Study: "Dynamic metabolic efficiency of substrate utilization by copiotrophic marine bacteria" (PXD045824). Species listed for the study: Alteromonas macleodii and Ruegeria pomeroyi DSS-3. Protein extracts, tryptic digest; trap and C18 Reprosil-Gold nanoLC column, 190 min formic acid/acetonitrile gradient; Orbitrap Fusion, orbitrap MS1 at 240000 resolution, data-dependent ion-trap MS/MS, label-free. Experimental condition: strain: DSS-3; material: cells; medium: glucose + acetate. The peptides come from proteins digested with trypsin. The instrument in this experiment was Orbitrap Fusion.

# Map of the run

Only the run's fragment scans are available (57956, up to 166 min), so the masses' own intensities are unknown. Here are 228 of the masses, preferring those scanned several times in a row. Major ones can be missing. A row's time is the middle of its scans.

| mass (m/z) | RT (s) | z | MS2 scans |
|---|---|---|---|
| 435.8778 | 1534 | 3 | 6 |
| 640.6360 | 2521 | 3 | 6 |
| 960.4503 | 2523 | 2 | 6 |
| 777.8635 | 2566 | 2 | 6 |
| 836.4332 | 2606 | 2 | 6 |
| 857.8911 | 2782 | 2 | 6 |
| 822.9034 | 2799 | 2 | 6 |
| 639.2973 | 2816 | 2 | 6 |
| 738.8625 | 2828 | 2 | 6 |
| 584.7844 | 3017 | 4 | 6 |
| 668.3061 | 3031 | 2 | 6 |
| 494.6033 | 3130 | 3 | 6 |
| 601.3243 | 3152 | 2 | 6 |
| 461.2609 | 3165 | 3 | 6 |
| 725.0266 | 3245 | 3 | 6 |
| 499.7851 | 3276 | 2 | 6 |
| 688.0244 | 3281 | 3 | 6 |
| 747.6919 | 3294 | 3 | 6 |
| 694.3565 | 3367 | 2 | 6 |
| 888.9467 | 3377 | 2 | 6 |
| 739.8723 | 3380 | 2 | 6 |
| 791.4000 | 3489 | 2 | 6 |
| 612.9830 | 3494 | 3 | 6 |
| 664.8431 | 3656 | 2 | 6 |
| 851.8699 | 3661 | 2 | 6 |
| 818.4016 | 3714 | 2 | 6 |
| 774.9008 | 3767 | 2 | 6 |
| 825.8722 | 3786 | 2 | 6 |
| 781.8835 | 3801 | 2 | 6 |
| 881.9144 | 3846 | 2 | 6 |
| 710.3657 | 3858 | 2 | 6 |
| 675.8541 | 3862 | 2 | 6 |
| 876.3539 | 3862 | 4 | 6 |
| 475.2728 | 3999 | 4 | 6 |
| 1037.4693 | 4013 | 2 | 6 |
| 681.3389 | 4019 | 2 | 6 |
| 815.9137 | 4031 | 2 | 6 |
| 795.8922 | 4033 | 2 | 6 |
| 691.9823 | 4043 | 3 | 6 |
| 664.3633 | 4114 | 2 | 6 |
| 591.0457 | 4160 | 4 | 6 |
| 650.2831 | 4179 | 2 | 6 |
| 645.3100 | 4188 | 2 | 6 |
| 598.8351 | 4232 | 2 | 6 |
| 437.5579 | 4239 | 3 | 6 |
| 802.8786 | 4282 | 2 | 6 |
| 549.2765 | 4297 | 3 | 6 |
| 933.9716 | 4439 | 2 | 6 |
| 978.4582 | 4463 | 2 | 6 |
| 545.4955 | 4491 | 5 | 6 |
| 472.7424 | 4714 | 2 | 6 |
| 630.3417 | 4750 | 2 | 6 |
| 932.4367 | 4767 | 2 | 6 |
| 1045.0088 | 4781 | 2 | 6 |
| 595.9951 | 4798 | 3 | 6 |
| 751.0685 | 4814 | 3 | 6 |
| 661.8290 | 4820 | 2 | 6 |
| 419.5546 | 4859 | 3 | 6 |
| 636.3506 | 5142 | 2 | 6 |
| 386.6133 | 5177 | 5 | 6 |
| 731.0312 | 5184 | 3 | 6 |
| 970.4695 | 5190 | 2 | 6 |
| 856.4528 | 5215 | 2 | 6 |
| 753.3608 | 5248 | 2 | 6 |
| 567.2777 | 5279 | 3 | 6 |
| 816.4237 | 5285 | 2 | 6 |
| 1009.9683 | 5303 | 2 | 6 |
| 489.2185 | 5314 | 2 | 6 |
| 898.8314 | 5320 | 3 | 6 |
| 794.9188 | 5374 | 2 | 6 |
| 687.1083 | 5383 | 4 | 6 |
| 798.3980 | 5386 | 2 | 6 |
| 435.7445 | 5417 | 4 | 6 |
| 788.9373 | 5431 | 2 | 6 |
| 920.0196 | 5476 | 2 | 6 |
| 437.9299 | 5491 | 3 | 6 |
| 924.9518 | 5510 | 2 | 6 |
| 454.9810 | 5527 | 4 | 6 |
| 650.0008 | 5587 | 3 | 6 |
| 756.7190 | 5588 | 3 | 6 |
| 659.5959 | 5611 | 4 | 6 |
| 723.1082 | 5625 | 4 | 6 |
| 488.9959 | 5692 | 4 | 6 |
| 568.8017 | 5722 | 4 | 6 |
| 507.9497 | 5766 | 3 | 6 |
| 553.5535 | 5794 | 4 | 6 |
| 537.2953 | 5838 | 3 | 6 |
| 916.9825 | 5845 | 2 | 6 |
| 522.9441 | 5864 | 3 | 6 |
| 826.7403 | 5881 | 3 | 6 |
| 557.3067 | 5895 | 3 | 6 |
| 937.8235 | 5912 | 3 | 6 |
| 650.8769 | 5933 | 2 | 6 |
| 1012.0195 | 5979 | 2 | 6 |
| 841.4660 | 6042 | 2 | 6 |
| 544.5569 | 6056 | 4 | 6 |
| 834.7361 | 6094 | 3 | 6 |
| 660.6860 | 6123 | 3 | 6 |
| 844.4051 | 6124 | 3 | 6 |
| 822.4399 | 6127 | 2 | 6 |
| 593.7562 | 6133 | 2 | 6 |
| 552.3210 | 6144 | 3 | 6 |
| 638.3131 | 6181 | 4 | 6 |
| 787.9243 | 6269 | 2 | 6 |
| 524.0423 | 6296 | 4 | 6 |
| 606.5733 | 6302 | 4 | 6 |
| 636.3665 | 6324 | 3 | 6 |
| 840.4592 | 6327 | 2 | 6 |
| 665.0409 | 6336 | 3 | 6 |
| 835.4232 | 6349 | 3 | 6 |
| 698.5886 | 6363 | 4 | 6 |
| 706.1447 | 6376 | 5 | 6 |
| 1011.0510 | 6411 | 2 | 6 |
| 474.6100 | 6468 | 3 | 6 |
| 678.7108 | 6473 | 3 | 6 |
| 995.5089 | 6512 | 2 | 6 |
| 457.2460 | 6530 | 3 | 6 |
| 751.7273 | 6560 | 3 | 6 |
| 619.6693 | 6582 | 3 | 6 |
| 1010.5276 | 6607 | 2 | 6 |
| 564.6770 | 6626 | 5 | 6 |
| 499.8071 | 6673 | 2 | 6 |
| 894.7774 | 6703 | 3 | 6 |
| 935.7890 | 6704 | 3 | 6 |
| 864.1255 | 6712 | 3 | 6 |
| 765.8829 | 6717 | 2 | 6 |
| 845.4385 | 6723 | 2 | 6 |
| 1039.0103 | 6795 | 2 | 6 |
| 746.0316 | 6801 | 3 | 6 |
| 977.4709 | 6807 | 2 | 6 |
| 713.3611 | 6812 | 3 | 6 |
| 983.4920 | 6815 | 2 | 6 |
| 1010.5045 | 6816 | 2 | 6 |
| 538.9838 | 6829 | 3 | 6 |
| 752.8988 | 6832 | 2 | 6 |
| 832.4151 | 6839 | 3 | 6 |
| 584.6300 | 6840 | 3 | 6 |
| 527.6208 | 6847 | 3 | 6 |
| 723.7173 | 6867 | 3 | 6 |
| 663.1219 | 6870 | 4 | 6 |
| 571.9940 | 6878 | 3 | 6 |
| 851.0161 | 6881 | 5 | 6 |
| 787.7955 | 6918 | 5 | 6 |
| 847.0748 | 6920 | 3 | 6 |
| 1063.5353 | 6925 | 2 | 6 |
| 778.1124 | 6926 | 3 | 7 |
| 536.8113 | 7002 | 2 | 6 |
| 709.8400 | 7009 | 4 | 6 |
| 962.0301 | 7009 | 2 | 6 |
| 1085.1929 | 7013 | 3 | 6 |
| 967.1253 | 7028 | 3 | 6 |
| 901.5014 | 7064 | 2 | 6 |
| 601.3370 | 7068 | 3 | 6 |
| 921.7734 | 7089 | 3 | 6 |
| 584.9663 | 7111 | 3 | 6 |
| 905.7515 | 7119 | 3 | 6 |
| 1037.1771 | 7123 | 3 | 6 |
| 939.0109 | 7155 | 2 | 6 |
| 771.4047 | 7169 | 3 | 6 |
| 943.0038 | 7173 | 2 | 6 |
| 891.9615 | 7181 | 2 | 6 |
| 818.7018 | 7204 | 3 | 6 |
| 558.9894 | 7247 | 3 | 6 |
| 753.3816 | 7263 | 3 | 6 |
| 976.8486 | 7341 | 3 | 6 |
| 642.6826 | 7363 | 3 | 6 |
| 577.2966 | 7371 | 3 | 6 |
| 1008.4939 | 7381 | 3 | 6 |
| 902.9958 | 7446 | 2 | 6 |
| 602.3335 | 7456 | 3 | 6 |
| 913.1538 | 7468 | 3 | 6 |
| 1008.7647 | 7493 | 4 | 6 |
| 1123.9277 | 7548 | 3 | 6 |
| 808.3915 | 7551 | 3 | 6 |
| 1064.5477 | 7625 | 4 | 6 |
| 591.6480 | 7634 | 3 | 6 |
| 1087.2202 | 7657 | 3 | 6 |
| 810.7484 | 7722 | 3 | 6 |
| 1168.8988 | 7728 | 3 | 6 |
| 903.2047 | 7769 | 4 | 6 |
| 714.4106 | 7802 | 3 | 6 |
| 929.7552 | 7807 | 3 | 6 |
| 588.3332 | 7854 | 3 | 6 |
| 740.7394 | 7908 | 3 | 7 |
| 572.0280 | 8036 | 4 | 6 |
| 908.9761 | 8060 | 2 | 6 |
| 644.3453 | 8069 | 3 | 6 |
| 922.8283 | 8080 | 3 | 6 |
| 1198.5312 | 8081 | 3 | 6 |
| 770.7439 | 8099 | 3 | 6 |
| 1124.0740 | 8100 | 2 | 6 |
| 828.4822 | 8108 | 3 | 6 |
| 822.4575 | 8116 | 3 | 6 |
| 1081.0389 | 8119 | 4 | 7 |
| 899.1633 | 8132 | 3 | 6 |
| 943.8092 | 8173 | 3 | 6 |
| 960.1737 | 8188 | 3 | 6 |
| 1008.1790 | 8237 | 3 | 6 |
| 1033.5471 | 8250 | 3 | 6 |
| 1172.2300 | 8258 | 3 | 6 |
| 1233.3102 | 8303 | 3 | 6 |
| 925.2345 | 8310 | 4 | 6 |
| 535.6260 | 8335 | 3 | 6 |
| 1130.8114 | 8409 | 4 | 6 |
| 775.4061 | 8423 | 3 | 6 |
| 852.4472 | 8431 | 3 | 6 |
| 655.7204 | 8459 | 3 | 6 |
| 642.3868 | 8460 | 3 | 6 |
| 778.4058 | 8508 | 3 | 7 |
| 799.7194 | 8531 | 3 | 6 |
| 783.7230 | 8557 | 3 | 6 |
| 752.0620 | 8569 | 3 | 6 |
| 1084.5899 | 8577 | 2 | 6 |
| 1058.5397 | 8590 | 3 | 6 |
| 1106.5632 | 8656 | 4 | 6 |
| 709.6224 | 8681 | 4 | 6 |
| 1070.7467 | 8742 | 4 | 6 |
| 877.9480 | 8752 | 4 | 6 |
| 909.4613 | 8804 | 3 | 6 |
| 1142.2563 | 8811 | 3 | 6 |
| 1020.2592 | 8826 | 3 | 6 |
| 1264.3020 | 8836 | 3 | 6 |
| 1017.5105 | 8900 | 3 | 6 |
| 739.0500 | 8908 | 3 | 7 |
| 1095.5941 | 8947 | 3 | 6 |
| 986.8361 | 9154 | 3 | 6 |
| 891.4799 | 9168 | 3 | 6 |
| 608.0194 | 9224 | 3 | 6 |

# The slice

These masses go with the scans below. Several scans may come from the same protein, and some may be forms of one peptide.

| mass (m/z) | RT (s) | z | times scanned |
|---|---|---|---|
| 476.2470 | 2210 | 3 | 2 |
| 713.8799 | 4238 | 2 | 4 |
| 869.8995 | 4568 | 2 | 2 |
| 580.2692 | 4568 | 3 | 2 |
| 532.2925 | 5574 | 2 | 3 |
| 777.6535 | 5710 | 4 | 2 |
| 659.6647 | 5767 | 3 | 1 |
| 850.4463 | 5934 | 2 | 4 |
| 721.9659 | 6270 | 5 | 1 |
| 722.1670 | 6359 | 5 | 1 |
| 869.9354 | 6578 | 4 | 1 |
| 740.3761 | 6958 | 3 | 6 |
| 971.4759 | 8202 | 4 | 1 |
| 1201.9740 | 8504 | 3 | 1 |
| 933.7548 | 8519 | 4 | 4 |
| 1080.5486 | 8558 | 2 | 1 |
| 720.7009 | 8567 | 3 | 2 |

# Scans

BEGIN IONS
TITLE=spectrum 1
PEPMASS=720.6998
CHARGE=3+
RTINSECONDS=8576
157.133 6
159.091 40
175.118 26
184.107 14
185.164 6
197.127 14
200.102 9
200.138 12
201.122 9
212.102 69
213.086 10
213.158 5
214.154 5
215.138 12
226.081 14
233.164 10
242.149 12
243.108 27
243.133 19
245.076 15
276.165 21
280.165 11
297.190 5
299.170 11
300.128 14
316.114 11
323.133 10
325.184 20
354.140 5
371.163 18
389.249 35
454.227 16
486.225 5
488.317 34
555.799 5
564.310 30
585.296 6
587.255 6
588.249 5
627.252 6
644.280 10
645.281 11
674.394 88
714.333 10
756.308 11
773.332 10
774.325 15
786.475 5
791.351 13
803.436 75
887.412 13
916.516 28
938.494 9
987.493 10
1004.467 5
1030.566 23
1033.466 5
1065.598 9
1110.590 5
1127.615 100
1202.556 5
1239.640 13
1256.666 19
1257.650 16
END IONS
Assigned peaks:
175.118  y1
276.165  y2
389.249  y3
488.317  y4
674.394  y5
803.436  y6
916.516  y7
1030.566  y8
1127.615  y9
564.310  y9^2
1256.666  y10
243.108  b2
300.128  b3
371.163  b4
644.280  b6
791.351  b7
1033.466  b9
1110.590  y9-NH3
555.799  y9-NH3^2
1239.640  y10-NH3
226.081  b2-NH3
354.140  b4-NH3
627.252  b6-NH3
773.332  b7-H2O
774.325  b7-NH3
184.107  internal PN-CO
185.164  internal VL-CO
197.127  internal LT-H2O
212.102  internal PN
213.158  internal VL
215.138  internal LT
243.133  internal IE
325.184  internal PNI
454.227  internal IEPN
159.091  immonium W
Rank 1: NQGAWSFIEPNIEWVLTR
How sure: very high
Source protein: 2-oxoglutarate dehydrogenase E1 component (sucA, Q5LXC7)

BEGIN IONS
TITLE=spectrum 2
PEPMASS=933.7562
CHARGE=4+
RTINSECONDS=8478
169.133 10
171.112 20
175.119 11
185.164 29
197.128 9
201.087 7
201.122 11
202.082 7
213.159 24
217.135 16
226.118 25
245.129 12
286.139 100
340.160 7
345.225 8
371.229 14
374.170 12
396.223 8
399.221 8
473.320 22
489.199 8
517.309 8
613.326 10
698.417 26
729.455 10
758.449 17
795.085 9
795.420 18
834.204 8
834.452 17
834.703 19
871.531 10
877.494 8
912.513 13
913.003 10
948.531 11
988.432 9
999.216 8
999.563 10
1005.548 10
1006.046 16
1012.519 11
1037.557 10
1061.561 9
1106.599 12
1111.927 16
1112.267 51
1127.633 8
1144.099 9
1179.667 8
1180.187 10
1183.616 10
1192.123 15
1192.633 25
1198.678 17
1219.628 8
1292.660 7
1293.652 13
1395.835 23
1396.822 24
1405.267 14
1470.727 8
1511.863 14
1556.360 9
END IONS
Assigned peaks:
473.320  y4
758.449  y7
871.531  y8
1127.633  y10
1198.678  y11
1511.863  y14
912.513  y17^2
1179.667  y22^2
1111.927  y31^3
171.112  b2
286.139  b3
399.221  b4
1470.727  b14-NH3
371.229  a4
340.160  internal PQN
1112.267  y31^3 iso1
Rank 1: VADLPQNSVTSFDLRPAPAQLAEIAQQLGLDGLRK
How sure: high
Source protein: DUF177 domain-containing protein (SPO2491, Q5LQJ8)

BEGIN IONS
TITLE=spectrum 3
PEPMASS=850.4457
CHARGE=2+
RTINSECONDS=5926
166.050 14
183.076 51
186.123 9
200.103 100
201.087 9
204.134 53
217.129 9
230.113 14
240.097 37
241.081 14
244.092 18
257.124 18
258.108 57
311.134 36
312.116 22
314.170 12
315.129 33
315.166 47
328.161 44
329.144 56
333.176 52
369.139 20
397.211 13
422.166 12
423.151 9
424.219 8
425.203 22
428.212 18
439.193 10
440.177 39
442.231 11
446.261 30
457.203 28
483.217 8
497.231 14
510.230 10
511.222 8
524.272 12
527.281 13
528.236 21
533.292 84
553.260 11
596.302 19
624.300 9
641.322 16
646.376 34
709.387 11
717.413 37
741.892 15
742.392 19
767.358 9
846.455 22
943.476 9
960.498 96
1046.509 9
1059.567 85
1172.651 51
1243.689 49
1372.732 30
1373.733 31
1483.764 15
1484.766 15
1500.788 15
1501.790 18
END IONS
Assigned peaks:
204.134  y2
333.176  y3
446.261  y4
533.292  y5
646.376  y6
717.413  y7
846.455  y8
960.498  y9
1059.567  y10
1172.651  y11
1243.689  y12
1372.732  y13
1500.788  y14
200.103  b2
328.161  b3
457.203  b4
528.236  b5
641.322  b6
186.123  y2-H2O
315.166  y3-H2O
943.476  y9-NH3
1483.764  y14-NH3
741.892  y14-H2O^2
183.076  b2-NH3
311.134  b3-NH3
439.193  b4-H2O
440.177  b4-NH3
510.230  b5-H2O
624.300  b6-NH3
201.087  internal EA
230.113  internal QE-CO
240.097  internal QE-H2O
244.092  internal NE
257.124  internal QQ
258.108  internal QE
314.170  internal EAL
315.129  internal NEA
329.144  internal QEA
428.212  internal NEAL
442.231  internal QEAL
742.392  y14-H2O^2 iso1
1373.733  y13 iso1
1484.766  y14-NH3 iso1
1501.790  y14 iso1
Rank 1: AQQEALVNEALSIEGK
How sure: very high
Source protein: 2-oxoglutarate dehydrogenase E1 component (sucA, Q5LXC7)

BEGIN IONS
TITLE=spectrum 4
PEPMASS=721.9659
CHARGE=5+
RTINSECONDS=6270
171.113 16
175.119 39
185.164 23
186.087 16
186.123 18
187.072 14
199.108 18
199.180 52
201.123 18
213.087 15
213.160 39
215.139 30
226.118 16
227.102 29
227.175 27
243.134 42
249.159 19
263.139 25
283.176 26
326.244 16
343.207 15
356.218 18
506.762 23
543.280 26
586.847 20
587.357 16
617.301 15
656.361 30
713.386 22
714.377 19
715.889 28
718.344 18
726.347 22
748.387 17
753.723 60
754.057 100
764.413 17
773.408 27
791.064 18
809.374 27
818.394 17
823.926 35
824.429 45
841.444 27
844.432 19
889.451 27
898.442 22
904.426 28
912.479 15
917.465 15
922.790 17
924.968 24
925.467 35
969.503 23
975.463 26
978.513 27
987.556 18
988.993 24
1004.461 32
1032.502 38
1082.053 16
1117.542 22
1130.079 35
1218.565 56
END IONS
Assigned peaks:
175.119  y1
586.847  y11^2
715.889  y13^2
773.408  y14^2
823.926  y15^2
889.451  y16^2
924.968  y17^2
988.993  y18^2
1130.079  y21^2
753.723  y21^3
898.442  y25^3
543.280  b5
656.361  b6
713.386  b7
841.444  b8
912.479  b9
969.503  b10
764.413  y14-H2O^2
199.108  b4-NH3^2
263.139  b5-H2O^2
824.429  b8-NH3
283.176  internal PGK
754.057  y21^3 iso1
925.467  y17^2 iso1
Rank 1: KEGVELGQAGFTEPGKQAMTDEETRPFAGLAALR as its M+1 isotope
How sure: high
Source protein: DUF177 domain-containing protein (SPO2491, Q5LQJ8)

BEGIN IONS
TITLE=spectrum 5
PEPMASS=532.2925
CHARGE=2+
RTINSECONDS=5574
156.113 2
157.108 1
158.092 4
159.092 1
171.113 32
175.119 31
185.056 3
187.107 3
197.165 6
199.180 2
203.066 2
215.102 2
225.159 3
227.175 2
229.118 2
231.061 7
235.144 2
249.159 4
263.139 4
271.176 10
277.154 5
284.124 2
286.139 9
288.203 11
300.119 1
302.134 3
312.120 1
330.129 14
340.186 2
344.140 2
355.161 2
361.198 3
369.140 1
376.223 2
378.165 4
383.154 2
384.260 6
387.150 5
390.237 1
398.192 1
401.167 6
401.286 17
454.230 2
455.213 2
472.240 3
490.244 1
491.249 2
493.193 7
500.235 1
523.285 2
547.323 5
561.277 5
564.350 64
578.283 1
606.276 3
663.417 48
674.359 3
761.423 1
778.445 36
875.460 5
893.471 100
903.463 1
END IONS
Assigned peaks:
175.119  y1
288.203  y2
401.286  y3
564.350  y4
663.417  y5
778.445  y6
893.471  y7
171.113  b2
286.139  b3
401.167  b4
500.235  b5
157.108  y1-H2O
158.092  y1-NH3
271.176  y2-NH3
384.260  y3-NH3
547.323  y4-NH3
761.423  y6-NH3
875.460  y7-H2O
383.154  b4-H2O
472.240  a5
523.285  parent-H2O^2
187.107  internal DV-CO
199.180  internal LL-CO
203.066  internal DD-CO
215.102  internal DV
227.175  internal LL
229.118  internal ID
231.061  internal DD
235.144  internal VY-CO
249.159  internal YL-CO
263.139  internal VY
277.154  internal YL
330.129  internal DDV
376.223  internal VYL
378.165  internal DVY
390.237  internal YLL
491.249  internal DVYL
493.193  internal DDVY
Rank 1: GIDDVYLLR
How sure: very high
Source protein: 2-oxoglutarate dehydrogenase E1 component (sucA, Q5LXC7)

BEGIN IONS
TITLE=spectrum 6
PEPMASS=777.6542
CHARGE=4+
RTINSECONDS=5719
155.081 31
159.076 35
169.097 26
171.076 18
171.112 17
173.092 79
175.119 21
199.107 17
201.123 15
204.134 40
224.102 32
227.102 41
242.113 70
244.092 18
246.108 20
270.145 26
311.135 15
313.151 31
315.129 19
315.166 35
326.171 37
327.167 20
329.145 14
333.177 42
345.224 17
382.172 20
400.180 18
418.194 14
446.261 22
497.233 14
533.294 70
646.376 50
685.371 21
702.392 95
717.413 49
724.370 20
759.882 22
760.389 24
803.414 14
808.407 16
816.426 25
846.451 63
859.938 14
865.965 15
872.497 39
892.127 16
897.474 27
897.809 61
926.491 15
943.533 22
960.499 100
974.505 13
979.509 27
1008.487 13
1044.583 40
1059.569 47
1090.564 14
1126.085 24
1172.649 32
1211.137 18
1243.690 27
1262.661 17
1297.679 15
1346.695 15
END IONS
Relative to scan 3, the neutral mass is about 1407.71 Da heavier. Recurring here: that scan's y5, y6, y7, y8, y9, y10, y11 and y12.
Assigned peaks:
204.134  y2
333.177  y3
446.261  y4
533.294  y5
646.376  y6
717.413  y7
846.451  y8
960.499  y9
1059.569  y10
1172.649  y11
1243.690  y12
1090.564  y20^2
1126.085  y21^2
1211.137  y23^2
897.474  y26^3
926.491  y27^3
173.092  b2
418.194  b5
315.166  y3-H2O
974.505  y18-NH3^2
155.081  b2-H2O
242.113  b3-H2O
313.151  b4-H2O
400.180  b5-H2O
497.233  b6-H2O
159.076  internal SA
169.097  internal PA
171.112  internal GL
201.123  internal LS
244.092  internal NE
246.108  internal SAS
270.145  internal PAT
311.135  internal QEA-H2O
315.129  internal NEA
327.167  internal ASPA
329.145  internal QEA
897.809  y26^3 iso1
Rank 1: ATSASPATGLASQHKAQQEALVNEALSIEGK
How sure: very high
Source protein: 2-oxoglutarate dehydrogenase E1 component (sucA, Q5LXC7)

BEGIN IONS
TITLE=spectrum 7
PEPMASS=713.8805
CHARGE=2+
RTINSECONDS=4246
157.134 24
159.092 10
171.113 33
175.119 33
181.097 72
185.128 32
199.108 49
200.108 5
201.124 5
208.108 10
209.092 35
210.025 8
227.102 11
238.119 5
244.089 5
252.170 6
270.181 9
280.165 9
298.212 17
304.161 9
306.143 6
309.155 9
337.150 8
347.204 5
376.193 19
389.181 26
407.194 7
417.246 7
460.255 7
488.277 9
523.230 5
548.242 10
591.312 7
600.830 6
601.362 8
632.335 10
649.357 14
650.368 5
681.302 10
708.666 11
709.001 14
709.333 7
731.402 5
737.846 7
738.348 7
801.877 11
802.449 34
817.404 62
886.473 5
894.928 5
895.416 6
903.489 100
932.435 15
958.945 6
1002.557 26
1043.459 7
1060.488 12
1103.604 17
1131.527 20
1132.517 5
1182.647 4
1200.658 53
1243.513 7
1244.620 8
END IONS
Assigned peaks:
175.119  y1
304.161  y2
417.246  y3
488.277  y4
601.362  y5
903.489  y8
1002.557  y9
1103.604  y10
1200.658  y11
600.830  y11^2
649.357  y12^2
227.102  b2
1182.647  y11-H2O
209.092  b2-H2O
306.143  b3-H2O
407.194  b4-H2O
199.108  a2
157.134  internal LA-CO
185.128  internal LA
201.124  internal TV
298.212  internal LAI
Rank 1: EPPTVTSNLAIER
How sure: very high
Source protein: Uncharacterized protein (SPO3166, Q5LNN7)

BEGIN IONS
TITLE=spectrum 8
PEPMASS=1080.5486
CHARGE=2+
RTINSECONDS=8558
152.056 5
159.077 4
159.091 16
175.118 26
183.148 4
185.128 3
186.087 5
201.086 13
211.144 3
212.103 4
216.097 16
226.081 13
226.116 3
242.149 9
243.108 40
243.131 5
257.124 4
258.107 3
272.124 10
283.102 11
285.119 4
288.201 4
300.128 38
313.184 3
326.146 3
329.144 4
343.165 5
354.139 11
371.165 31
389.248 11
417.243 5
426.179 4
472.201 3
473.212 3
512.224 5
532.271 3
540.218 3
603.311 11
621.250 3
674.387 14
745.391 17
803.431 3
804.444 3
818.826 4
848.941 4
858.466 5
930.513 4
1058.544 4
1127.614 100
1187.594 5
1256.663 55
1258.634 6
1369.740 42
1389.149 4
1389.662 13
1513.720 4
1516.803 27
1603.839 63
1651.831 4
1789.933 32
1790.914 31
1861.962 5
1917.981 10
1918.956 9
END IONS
Same neutral mass as scan 1, in a different charge state and at about the same time. The peaks in common include that scan's b3, b4, y1, y3, y5, y6, y9 and y10.
Assigned peaks:
175.118  y1
389.248  y3
674.387  y5
803.431  y6
1127.614  y9
1256.663  y10
1369.740  y11
1516.803  y12
1603.839  y13
1789.933  y14
1917.981  y16
243.108  b2
300.128  b3
371.165  b4
226.081  b2-NH3
283.102  b3-NH3
354.139  b4-NH3
540.218  b5-NH3
186.087  internal QG
212.103  internal PN
243.131  internal IE
257.124  internal QGA
159.091  immonium W
Rank 1: NQGAWSFIEPNIEWVLTR
How sure: very high
Source protein: 2-oxoglutarate dehydrogenase E1 component (sucA, Q5LXC7)

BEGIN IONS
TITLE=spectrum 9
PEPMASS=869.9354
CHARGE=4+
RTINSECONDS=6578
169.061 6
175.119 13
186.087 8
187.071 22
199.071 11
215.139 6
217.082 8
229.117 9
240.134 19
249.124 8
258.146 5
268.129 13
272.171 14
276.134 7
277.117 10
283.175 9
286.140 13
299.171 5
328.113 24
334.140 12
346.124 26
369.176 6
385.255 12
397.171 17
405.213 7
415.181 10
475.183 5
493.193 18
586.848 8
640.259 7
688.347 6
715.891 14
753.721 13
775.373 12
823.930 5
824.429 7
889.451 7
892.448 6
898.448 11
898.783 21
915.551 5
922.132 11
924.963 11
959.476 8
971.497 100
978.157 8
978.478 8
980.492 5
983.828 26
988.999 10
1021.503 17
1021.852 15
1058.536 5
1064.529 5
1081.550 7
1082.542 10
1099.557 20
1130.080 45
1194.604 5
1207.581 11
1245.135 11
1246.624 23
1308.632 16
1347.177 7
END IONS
Assigned peaks:
175.119  y1
915.551  y9
586.848  y11^2
715.891  y13^2
823.930  y15^2
889.451  y16^2
924.963  y17^2
988.999  y18^2
1081.550  y20^2
1130.080  y21^2
753.721  y21^3
1194.604  y22^2
1245.135  y23^2
1347.177  y25^2
898.448  y25^3
922.132  y26^3
983.828  y28^3
1021.503  y29^3
1064.529  y30^3
187.071  b2
286.140  b3
415.181  b4
980.492  y18-NH3^2
169.061  b2-H2O
268.129  b3-H2O
397.171  b4-H2O
258.146  a3
276.134  internal AGF
283.175  internal PGK
299.171  internal LGQ
328.113  internal TDE-H2O
346.124  internal TDE
824.429  y15^2 iso1
898.783  y25^3 iso1
Rank 1: EGVELGQAGFTEPGKQAMTDEETRPFAGLAALR
How sure: very high
Source protein: DUF177 domain-containing protein (SPO2491, Q5LQJ8)

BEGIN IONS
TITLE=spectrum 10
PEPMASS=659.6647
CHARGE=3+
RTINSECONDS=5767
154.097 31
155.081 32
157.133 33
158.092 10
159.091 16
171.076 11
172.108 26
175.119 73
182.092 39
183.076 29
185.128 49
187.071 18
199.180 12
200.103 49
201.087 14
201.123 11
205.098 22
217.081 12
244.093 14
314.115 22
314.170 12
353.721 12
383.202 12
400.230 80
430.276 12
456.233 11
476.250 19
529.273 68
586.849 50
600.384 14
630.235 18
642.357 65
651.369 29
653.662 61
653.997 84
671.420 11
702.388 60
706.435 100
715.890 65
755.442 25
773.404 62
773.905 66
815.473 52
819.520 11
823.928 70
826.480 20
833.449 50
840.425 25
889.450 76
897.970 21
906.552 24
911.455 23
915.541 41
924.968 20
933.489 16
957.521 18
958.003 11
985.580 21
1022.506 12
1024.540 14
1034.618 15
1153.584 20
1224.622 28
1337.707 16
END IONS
Relative to scan 9, this peptide measures about 1499.74 Da lighter. Recurring here: that scan's y1, y9, y11^2, y13^2, y15^2, y16^2 and y17^2.
Assigned peaks:
175.119  y1
430.276  y4
600.384  y6
671.420  y7
915.541  y9
586.849  y11^2
651.369  y12^2
715.890  y13^2
773.404  y14^2
823.928  y15^2
889.450  y16^2
924.968  y17^2
200.103  b2
158.092  y1-NH3
182.092  b2-H2O
183.076  b2-NH3
314.115  b3-NH3
172.108  a2
653.662  parent-H2O^3
653.997  parent-NH3^3
217.081  internal TD
773.905  y14^2 iso1
Rank 1: QAMTDEETRPFAGLAALR
How sure: very high
Source protein: DUF177 domain-containing protein (SPO2491, Q5LQJ8)
Further peaks fit a co-eluting peptide: LAEPERGTGLEALIEGPAR (3+, m/z 660.36): b2 185.128, b3 314.170, y4 400.230, y5 529.273, y6 642.357, y7 755.442, y8 826.480, b9 911.455, b10 1024.540, b11 1153.584, b12 1224.622, b13 1337.707

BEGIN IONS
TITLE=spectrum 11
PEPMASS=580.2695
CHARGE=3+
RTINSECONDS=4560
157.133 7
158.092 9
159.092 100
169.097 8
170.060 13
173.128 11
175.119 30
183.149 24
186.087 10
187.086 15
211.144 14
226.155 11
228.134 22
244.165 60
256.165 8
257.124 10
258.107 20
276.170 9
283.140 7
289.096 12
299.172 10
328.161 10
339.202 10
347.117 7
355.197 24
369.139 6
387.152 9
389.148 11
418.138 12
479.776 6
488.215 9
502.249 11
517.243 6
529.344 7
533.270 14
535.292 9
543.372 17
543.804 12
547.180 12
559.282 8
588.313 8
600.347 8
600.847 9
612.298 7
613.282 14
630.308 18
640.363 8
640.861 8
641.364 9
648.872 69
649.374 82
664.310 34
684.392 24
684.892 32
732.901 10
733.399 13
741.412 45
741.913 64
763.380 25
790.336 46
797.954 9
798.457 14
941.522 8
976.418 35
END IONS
Assigned peaks:
244.165  y2
502.249  y4
630.308  y5
790.336  y6
976.418  y7
276.170  b2
533.270  b5
664.310  b6
763.380  b7
226.155  y2-H2O
355.197  y3-H2O
612.298  y5-H2O
613.282  y5-NH3
158.092  b3-H2O^2
258.107  internal GAE
369.139  internal QEE-H2O
387.152  internal QEE
389.148  internal GAEM
418.138  internal C(cam)QE
547.180  internal C(cam)QEE
159.092  immonium W
Rank 1: FKGAEMVWC(cam)QEEPK
How sure: very high
Source protein: 2-oxoglutarate dehydrogenase E1 component (sucA, Q5LXC7)

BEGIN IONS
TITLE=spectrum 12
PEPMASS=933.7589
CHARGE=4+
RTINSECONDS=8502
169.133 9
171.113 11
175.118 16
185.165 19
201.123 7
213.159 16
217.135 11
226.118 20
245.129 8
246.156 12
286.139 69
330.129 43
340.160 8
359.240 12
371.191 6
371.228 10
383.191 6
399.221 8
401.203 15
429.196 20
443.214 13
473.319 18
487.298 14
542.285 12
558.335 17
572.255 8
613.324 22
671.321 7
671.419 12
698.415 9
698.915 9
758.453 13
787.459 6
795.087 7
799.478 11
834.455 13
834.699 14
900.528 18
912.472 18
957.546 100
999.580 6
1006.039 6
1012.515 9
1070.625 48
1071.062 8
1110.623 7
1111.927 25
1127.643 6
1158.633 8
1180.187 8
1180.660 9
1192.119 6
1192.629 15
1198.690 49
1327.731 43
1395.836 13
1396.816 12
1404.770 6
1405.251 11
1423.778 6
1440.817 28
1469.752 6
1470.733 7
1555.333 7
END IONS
The same precursor as scan 2 and at about the same time. Shared peaks include that scan's b2, b3, b4, y4, y7, y10, y11 and y31^3.
Assigned peaks:
473.319  y4
758.453  y7
999.580  y9
1127.643  y10
1198.690  y11
1440.817  y13
1404.770  y26^2
1111.927  y31^3
171.113  b2
286.139  b3
399.221  b4
1110.623  y10-NH3
1423.778  y13-NH3
371.228  a4
340.160  internal PQN
Rank 1: VADLPQNSVTSFDLRPAPAQLAEIAQQLGLDGLRK
How sure: high
Source protein: DUF177 domain-containing protein (SPO2491, Q5LQJ8)

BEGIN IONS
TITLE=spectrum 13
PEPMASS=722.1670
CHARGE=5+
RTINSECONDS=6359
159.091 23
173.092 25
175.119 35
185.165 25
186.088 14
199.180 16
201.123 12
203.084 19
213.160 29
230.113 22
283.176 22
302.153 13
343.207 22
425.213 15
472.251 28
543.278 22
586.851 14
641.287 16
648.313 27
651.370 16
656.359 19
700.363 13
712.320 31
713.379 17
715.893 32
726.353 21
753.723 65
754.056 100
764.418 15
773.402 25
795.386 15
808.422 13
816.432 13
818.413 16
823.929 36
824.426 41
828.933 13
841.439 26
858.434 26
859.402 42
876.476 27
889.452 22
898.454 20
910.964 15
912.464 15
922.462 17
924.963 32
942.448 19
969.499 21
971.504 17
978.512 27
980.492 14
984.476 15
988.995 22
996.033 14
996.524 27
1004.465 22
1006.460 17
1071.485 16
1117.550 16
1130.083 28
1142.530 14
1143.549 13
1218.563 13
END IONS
Assigned peaks:
175.119  y1
586.851  y11^2
651.370  y12^2
715.893  y13^2
773.402  y14^2
823.929  y15^2
889.452  y16^2
924.963  y17^2
988.995  y18^2
1130.083  y21^2
753.723  y21^3
898.454  y25^3
543.278  b5
656.359  b6
713.379  b7
841.439  b8
912.464  b9
969.499  b10
980.492  y18-NH3^2
824.426  b8-NH3
1143.549  b22-H2O^2
283.176  internal PGK
754.056  y21^3 iso1
Rank 1: KEGVELGQAGFTEPGKQAMTDEETRPFAGLAALR as its M+2 isotope
How sure: high
Source protein: DUF177 domain-containing protein (SPO2491, Q5LQJ8)

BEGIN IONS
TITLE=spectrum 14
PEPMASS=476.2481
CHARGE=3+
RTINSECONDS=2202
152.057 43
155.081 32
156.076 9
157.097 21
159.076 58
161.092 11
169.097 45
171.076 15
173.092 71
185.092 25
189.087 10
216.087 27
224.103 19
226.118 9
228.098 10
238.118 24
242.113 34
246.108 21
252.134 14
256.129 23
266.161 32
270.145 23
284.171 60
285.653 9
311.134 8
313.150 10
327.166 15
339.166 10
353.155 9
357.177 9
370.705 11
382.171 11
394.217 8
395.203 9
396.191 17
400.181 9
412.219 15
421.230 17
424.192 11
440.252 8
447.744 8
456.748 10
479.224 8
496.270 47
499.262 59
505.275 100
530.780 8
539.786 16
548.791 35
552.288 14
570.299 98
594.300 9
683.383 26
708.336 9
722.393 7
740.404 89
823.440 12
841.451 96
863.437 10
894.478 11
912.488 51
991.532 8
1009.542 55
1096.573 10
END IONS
Against scan 6, this peptide measures about 1680.87 Da lighter. Shared peaks include scan 6's b2. Moved by the same mass, divided by the ion's charge: that scan's y21^2 to 285.653 (y5^2 here), y23^2 to 370.705 (y7^2 here).
Assigned peaks:
284.171  y2
499.262  y4
570.299  y5
285.653  y5^2
683.383  y6
740.404  y7
370.705  y7^2
841.451  y8
421.230  y8^2
912.488  y9
456.748  y9^2
1009.542  y10
505.275  y10^2
1096.573  y11
548.791  y11^2
173.092  b2
266.161  y2-H2O
394.217  y3-H2O
395.203  y3-NH3
552.288  y5-H2O
722.393  y7-H2O
823.440  y8-H2O
894.478  y9-H2O
447.744  y9-H2O^2
991.532  y10-H2O
496.270  y10-H2O^2
539.786  y11-H2O^2
155.081  b2-H2O
242.113  b3-H2O
313.150  b4-H2O
400.181  b5-H2O
157.097  internal SP-CO
159.076  internal SA
161.092  internal TS-CO
169.097  internal PA
171.076  internal TS-H2O
185.092  internal SP
189.087  internal TS
228.098  internal SAS-H2O
238.118  internal ASP-H2O
246.108  internal SAS
252.134  internal PAT-H2O
256.129  internal ASP
270.145  internal PAT
327.166  internal ASPA
353.155  internal SQH
357.177  internal SPAT
424.192  internal ASQH
440.252  internal PATGL
Rank 1: ATSASPATGLASQHK
How sure: very high
Source protein: 2-oxoglutarate dehydrogenase E1 component (sucA, Q5LXC7)

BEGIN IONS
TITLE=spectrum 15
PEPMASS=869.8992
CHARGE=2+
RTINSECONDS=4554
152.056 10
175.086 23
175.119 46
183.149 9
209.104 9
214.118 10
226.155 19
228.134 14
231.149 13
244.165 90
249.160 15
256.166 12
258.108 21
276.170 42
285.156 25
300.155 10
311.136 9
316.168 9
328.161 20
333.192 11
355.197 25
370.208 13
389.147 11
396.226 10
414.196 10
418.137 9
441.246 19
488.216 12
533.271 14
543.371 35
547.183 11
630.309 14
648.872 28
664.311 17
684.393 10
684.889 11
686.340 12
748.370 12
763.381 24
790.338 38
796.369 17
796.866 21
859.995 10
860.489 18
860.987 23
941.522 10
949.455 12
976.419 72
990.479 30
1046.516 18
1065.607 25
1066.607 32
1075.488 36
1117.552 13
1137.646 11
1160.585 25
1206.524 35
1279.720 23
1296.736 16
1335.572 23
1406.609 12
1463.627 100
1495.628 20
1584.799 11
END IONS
Same neutral mass as scan 11, in a different charge state and at about the same time. The peaks in common include that scan's b2, b5, b6, b7, y2, y5, y6 and y7.
Assigned peaks:
244.165  y2
630.309  y5
790.338  y6
976.419  y7
1075.488  y8
1206.524  y9
1335.572  y10
1406.609  y11
1463.627  y12
796.369  y13^2
276.170  b2
333.192  b3
533.271  b5
664.311  b6
763.381  b7
949.455  b8
1495.628  b12
226.155  y2-H2O
355.197  y3-H2O
316.168  b3-NH3
258.108  internal QE
389.147  internal GAEM
418.137  internal C(cam)QE
547.183  internal C(cam)QEE
796.866  y13^2 iso1
Rank 1: FKGAEMVWC(cam)QEEPK
How sure: very high
Source protein: 2-oxoglutarate dehydrogenase E1 component (sucA, Q5LXC7)
Further peaks fit a co-eluting peptide: AAINAPIQGTAADVIRR (2+, m/z 868.99): y1 175.119, b3 256.166, b4 370.208, b5 441.246, y4 543.371, y12 1296.736

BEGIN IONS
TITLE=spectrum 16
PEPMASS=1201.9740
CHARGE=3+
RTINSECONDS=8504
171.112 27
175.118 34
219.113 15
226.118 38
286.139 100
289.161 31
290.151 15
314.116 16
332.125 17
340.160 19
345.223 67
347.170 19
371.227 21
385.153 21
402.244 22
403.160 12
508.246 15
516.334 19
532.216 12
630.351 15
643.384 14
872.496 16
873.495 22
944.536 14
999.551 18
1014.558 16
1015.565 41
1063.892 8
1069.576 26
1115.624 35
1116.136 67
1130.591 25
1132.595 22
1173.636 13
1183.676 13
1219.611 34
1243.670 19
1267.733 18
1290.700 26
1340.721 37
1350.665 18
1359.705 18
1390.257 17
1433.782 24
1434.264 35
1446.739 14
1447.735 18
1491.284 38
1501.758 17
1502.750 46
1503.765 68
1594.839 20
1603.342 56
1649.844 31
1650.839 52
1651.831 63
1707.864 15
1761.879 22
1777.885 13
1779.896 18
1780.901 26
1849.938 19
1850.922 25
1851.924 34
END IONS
Compared with scan 2, the neutral mass is about 128.10 Da lighter. The peaks in common include scan 2's b2 and b3. Moved by the same mass, divided by the ion's charge: scan 2's y4 to 345.223 (y3 here), y7 to 630.351 (y6 here), y10 to 999.551 (y9 here), y22^2 to 1115.624 (y21^2 here).
Assigned peaks:
175.118  y1
345.223  y3
630.351  y6
999.551  y9
1183.676  y11
1115.624  y21^2
1340.721  y25^2
1390.257  y26^2
1433.782  y27^2
1603.342  y30^2
171.112  b2
286.139  b3
1594.839  y30-NH3^2
1649.844  b32-H2O^2
340.160  internal PQN
Rank 1: VADLPQNSVTSFDLRPAPAQLAEIAQQLGLDGLR
How sure: high
Source protein: DUF177 domain-containing protein (SPO2491, Q5LQJ8)

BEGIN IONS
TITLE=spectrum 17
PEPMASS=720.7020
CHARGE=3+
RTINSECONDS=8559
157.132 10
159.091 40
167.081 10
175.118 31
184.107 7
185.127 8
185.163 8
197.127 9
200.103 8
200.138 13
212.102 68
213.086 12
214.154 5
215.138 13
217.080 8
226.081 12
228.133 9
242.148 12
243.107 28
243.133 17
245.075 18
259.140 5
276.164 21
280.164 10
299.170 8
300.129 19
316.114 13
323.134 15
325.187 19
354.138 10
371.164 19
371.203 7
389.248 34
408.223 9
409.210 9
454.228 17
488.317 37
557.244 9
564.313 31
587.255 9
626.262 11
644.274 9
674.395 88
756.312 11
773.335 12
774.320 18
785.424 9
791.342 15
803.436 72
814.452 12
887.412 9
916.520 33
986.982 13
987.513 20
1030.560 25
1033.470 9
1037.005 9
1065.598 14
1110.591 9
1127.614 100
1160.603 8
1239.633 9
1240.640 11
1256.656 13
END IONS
The same neutral mass as scan 8, in a different charge state and at about the same time. The peaks in common include scan 8's b3, b4, y1, y3, y5, y6, y9 and y10.
Assigned peaks:
175.118  y1
276.164  y2
389.248  y3
488.317  y4
674.395  y5
803.436  y6
916.520  y7
1030.560  y8
1127.614  y9
564.313  y9^2
1256.656  y10
243.107  b2
300.129  b3
371.164  b4
557.244  b5
644.274  b6
791.342  b7
1033.470  b9
259.140  y2-NH3
785.424  y6-H2O
1110.591  y9-NH3
1239.633  y10-NH3
226.081  b2-NH3
354.138  b4-NH3
626.262  b6-H2O
773.335  b7-H2O
774.320  b7-NH3
184.107  internal PN-CO
197.127  internal LT-H2O
200.138  internal NI-CO
212.102  internal PN
215.138  internal LT
228.133  internal NI
243.133  internal IE
325.187  internal PNI
454.228  internal IEPN
159.091  immonium W
1240.640  y10-NH3 iso1
Rank 1: NQGAWSFIEPNIEWVLTR
How sure: very high
Source protein: 2-oxoglutarate dehydrogenase E1 component (sucA, Q5LXC7)

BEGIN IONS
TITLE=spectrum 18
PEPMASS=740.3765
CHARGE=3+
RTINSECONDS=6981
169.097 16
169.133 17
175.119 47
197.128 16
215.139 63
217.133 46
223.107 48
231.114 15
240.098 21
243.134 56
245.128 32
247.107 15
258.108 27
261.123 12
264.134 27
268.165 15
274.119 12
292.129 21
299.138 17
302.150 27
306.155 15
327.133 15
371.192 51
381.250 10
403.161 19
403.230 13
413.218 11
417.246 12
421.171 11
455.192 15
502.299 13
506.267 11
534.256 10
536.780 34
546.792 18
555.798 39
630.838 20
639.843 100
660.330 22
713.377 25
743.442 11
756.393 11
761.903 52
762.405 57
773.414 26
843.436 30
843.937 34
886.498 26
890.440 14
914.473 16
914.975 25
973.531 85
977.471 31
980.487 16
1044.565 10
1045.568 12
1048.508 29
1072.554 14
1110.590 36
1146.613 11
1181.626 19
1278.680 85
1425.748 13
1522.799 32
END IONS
Assigned peaks:
175.119  y1
417.246  y3
660.330  y5
773.414  y6
886.498  y7
973.531  y8
1110.590  y9
555.798  y9^2
1181.626  y10
1278.680  y11
639.843  y11^2
1425.748  y12
713.377  y12^2
1522.799  y13
761.903  y13^2
843.436  y14^2
243.134  b2
371.192  b3
534.256  b4
756.393  y6-NH3
546.792  y9-H2O^2
630.838  y11-H2O^2
980.487  y16-NH3^2
215.139  a2
169.097  internal PA
217.133  internal PF-CO
240.098  internal EQ-H2O
245.128  internal PF
258.108  internal EQ
261.123  internal YP
264.134  internal QY-CO
292.129  internal QY
299.138  internal YY-CO
306.155  internal PAH
327.133  internal YY
403.161  internal EQY-H2O
413.218  internal PFPA
421.171  internal EQY
455.192  internal QYY
762.405  y13^2 iso1
843.937  y14^2 iso1
Rank 1: IEQYYPFPAHSLINELER
How sure: very high
Source protein: 2-oxoglutarate dehydrogenase E1 component (sucA, Q5LXC7)

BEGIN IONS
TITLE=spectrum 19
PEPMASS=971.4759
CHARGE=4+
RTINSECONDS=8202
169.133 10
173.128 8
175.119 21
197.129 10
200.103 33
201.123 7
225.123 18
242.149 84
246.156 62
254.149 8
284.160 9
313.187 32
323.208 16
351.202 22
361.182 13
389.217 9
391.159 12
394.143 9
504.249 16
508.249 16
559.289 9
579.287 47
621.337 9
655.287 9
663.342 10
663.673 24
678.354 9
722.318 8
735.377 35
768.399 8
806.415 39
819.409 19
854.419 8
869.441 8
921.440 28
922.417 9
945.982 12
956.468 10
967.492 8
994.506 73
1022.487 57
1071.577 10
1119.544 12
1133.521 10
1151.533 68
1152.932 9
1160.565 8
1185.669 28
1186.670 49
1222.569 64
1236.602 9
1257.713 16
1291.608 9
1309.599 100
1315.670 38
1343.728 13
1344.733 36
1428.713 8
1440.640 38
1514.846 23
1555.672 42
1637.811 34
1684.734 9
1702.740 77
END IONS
Assigned peaks:
175.119  y1
621.337  y5
768.399  y6
869.441  y7
956.468  y8
1119.544  y9
1315.670  y11
1309.599  b12
655.287  b12^2
504.249  y4-H2O
Rank 1: GSFSMDKNDVLDVQFPEGESGTLLPVYSTFVSYPR as its M+1 isotope
How sure: low
Not ruled out: YFQHSGGDAGFRSYLARFPNQNLAIAILNNDADAR - very low
Source protein: Uncharacterized protein (SPO3166, Q5LNN7), if the peptide is right

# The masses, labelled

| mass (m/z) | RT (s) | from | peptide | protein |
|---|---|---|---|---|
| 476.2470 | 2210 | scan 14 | ATSASPATGLASQHK | sucA |
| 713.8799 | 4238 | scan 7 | EPPTVTSNLAIER | Uncharacterized protein (Q5LNN7) |
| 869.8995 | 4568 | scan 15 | FKGAEMVWC(cam)QEEPK | sucA |
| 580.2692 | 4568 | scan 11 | FKGAEMVWC(cam)QEEPK | sucA |
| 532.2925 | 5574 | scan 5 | GIDDVYLLR | sucA |
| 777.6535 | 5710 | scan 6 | ATSASPATGLASQHKAQQEALVNEALSIEGK | sucA |
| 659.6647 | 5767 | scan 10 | QAMTDEETRPFAGLAALR | DUF177 domain-containing protein (Q5LQJ8) |
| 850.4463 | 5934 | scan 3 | AQQEALVNEALSIEGK | sucA |
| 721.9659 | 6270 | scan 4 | KEGVELGQAGFTEPGKQAMTDEETRPFAGLAALR as its M+1 isotope | DUF177 domain-containing protein (Q5LQJ8) |
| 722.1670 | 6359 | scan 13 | KEGVELGQAGFTEPGKQAMTDEETRPFAGLAALR as its M+2 isotope | DUF177 domain-containing protein (Q5LQJ8) |
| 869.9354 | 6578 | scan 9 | EGVELGQAGFTEPGKQAMTDEETRPFAGLAALR | DUF177 domain-containing protein (Q5LQJ8) |
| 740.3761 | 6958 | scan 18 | IEQYYPFPAHSLINELER | sucA |
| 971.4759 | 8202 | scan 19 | GSFSMDKNDVLDVQFPEGESGTLLPVYSTFVSYPR as its M+1 isotope (uncertain) | Uncharacterized protein (Q5LNN7), if the peptide is right |
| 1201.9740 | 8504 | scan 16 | VADLPQNSVTSFDLRPAPAQLAEIAQQLGLDGLR | DUF177 domain-containing protein (Q5LQJ8) |
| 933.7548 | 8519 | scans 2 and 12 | VADLPQNSVTSFDLRPAPAQLAEIAQQLGLDGLRK | DUF177 domain-containing protein (Q5LQJ8) |
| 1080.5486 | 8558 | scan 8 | NQGAWSFIEPNIEWVLTR | sucA |
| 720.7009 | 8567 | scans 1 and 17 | NQGAWSFIEPNIEWVLTR | sucA |

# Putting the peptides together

- Scans 1, 3, 5, 6, 8, 11, 14, 15, 17 and 18: 7 peptides of 2-oxoglutarate dehydrogenase E1 component (sucA, Q5LXC7). These scans cover residues 883-941 and 955-985 of its 985 residues.
- Scans 2, 4, 9, 10, 12, 13 and 16: 5 peptides of DUF177 domain-containing protein (SPO2491, Q5LQJ8). These scans cover residues 32-66 and 162-195 of its 202 residues.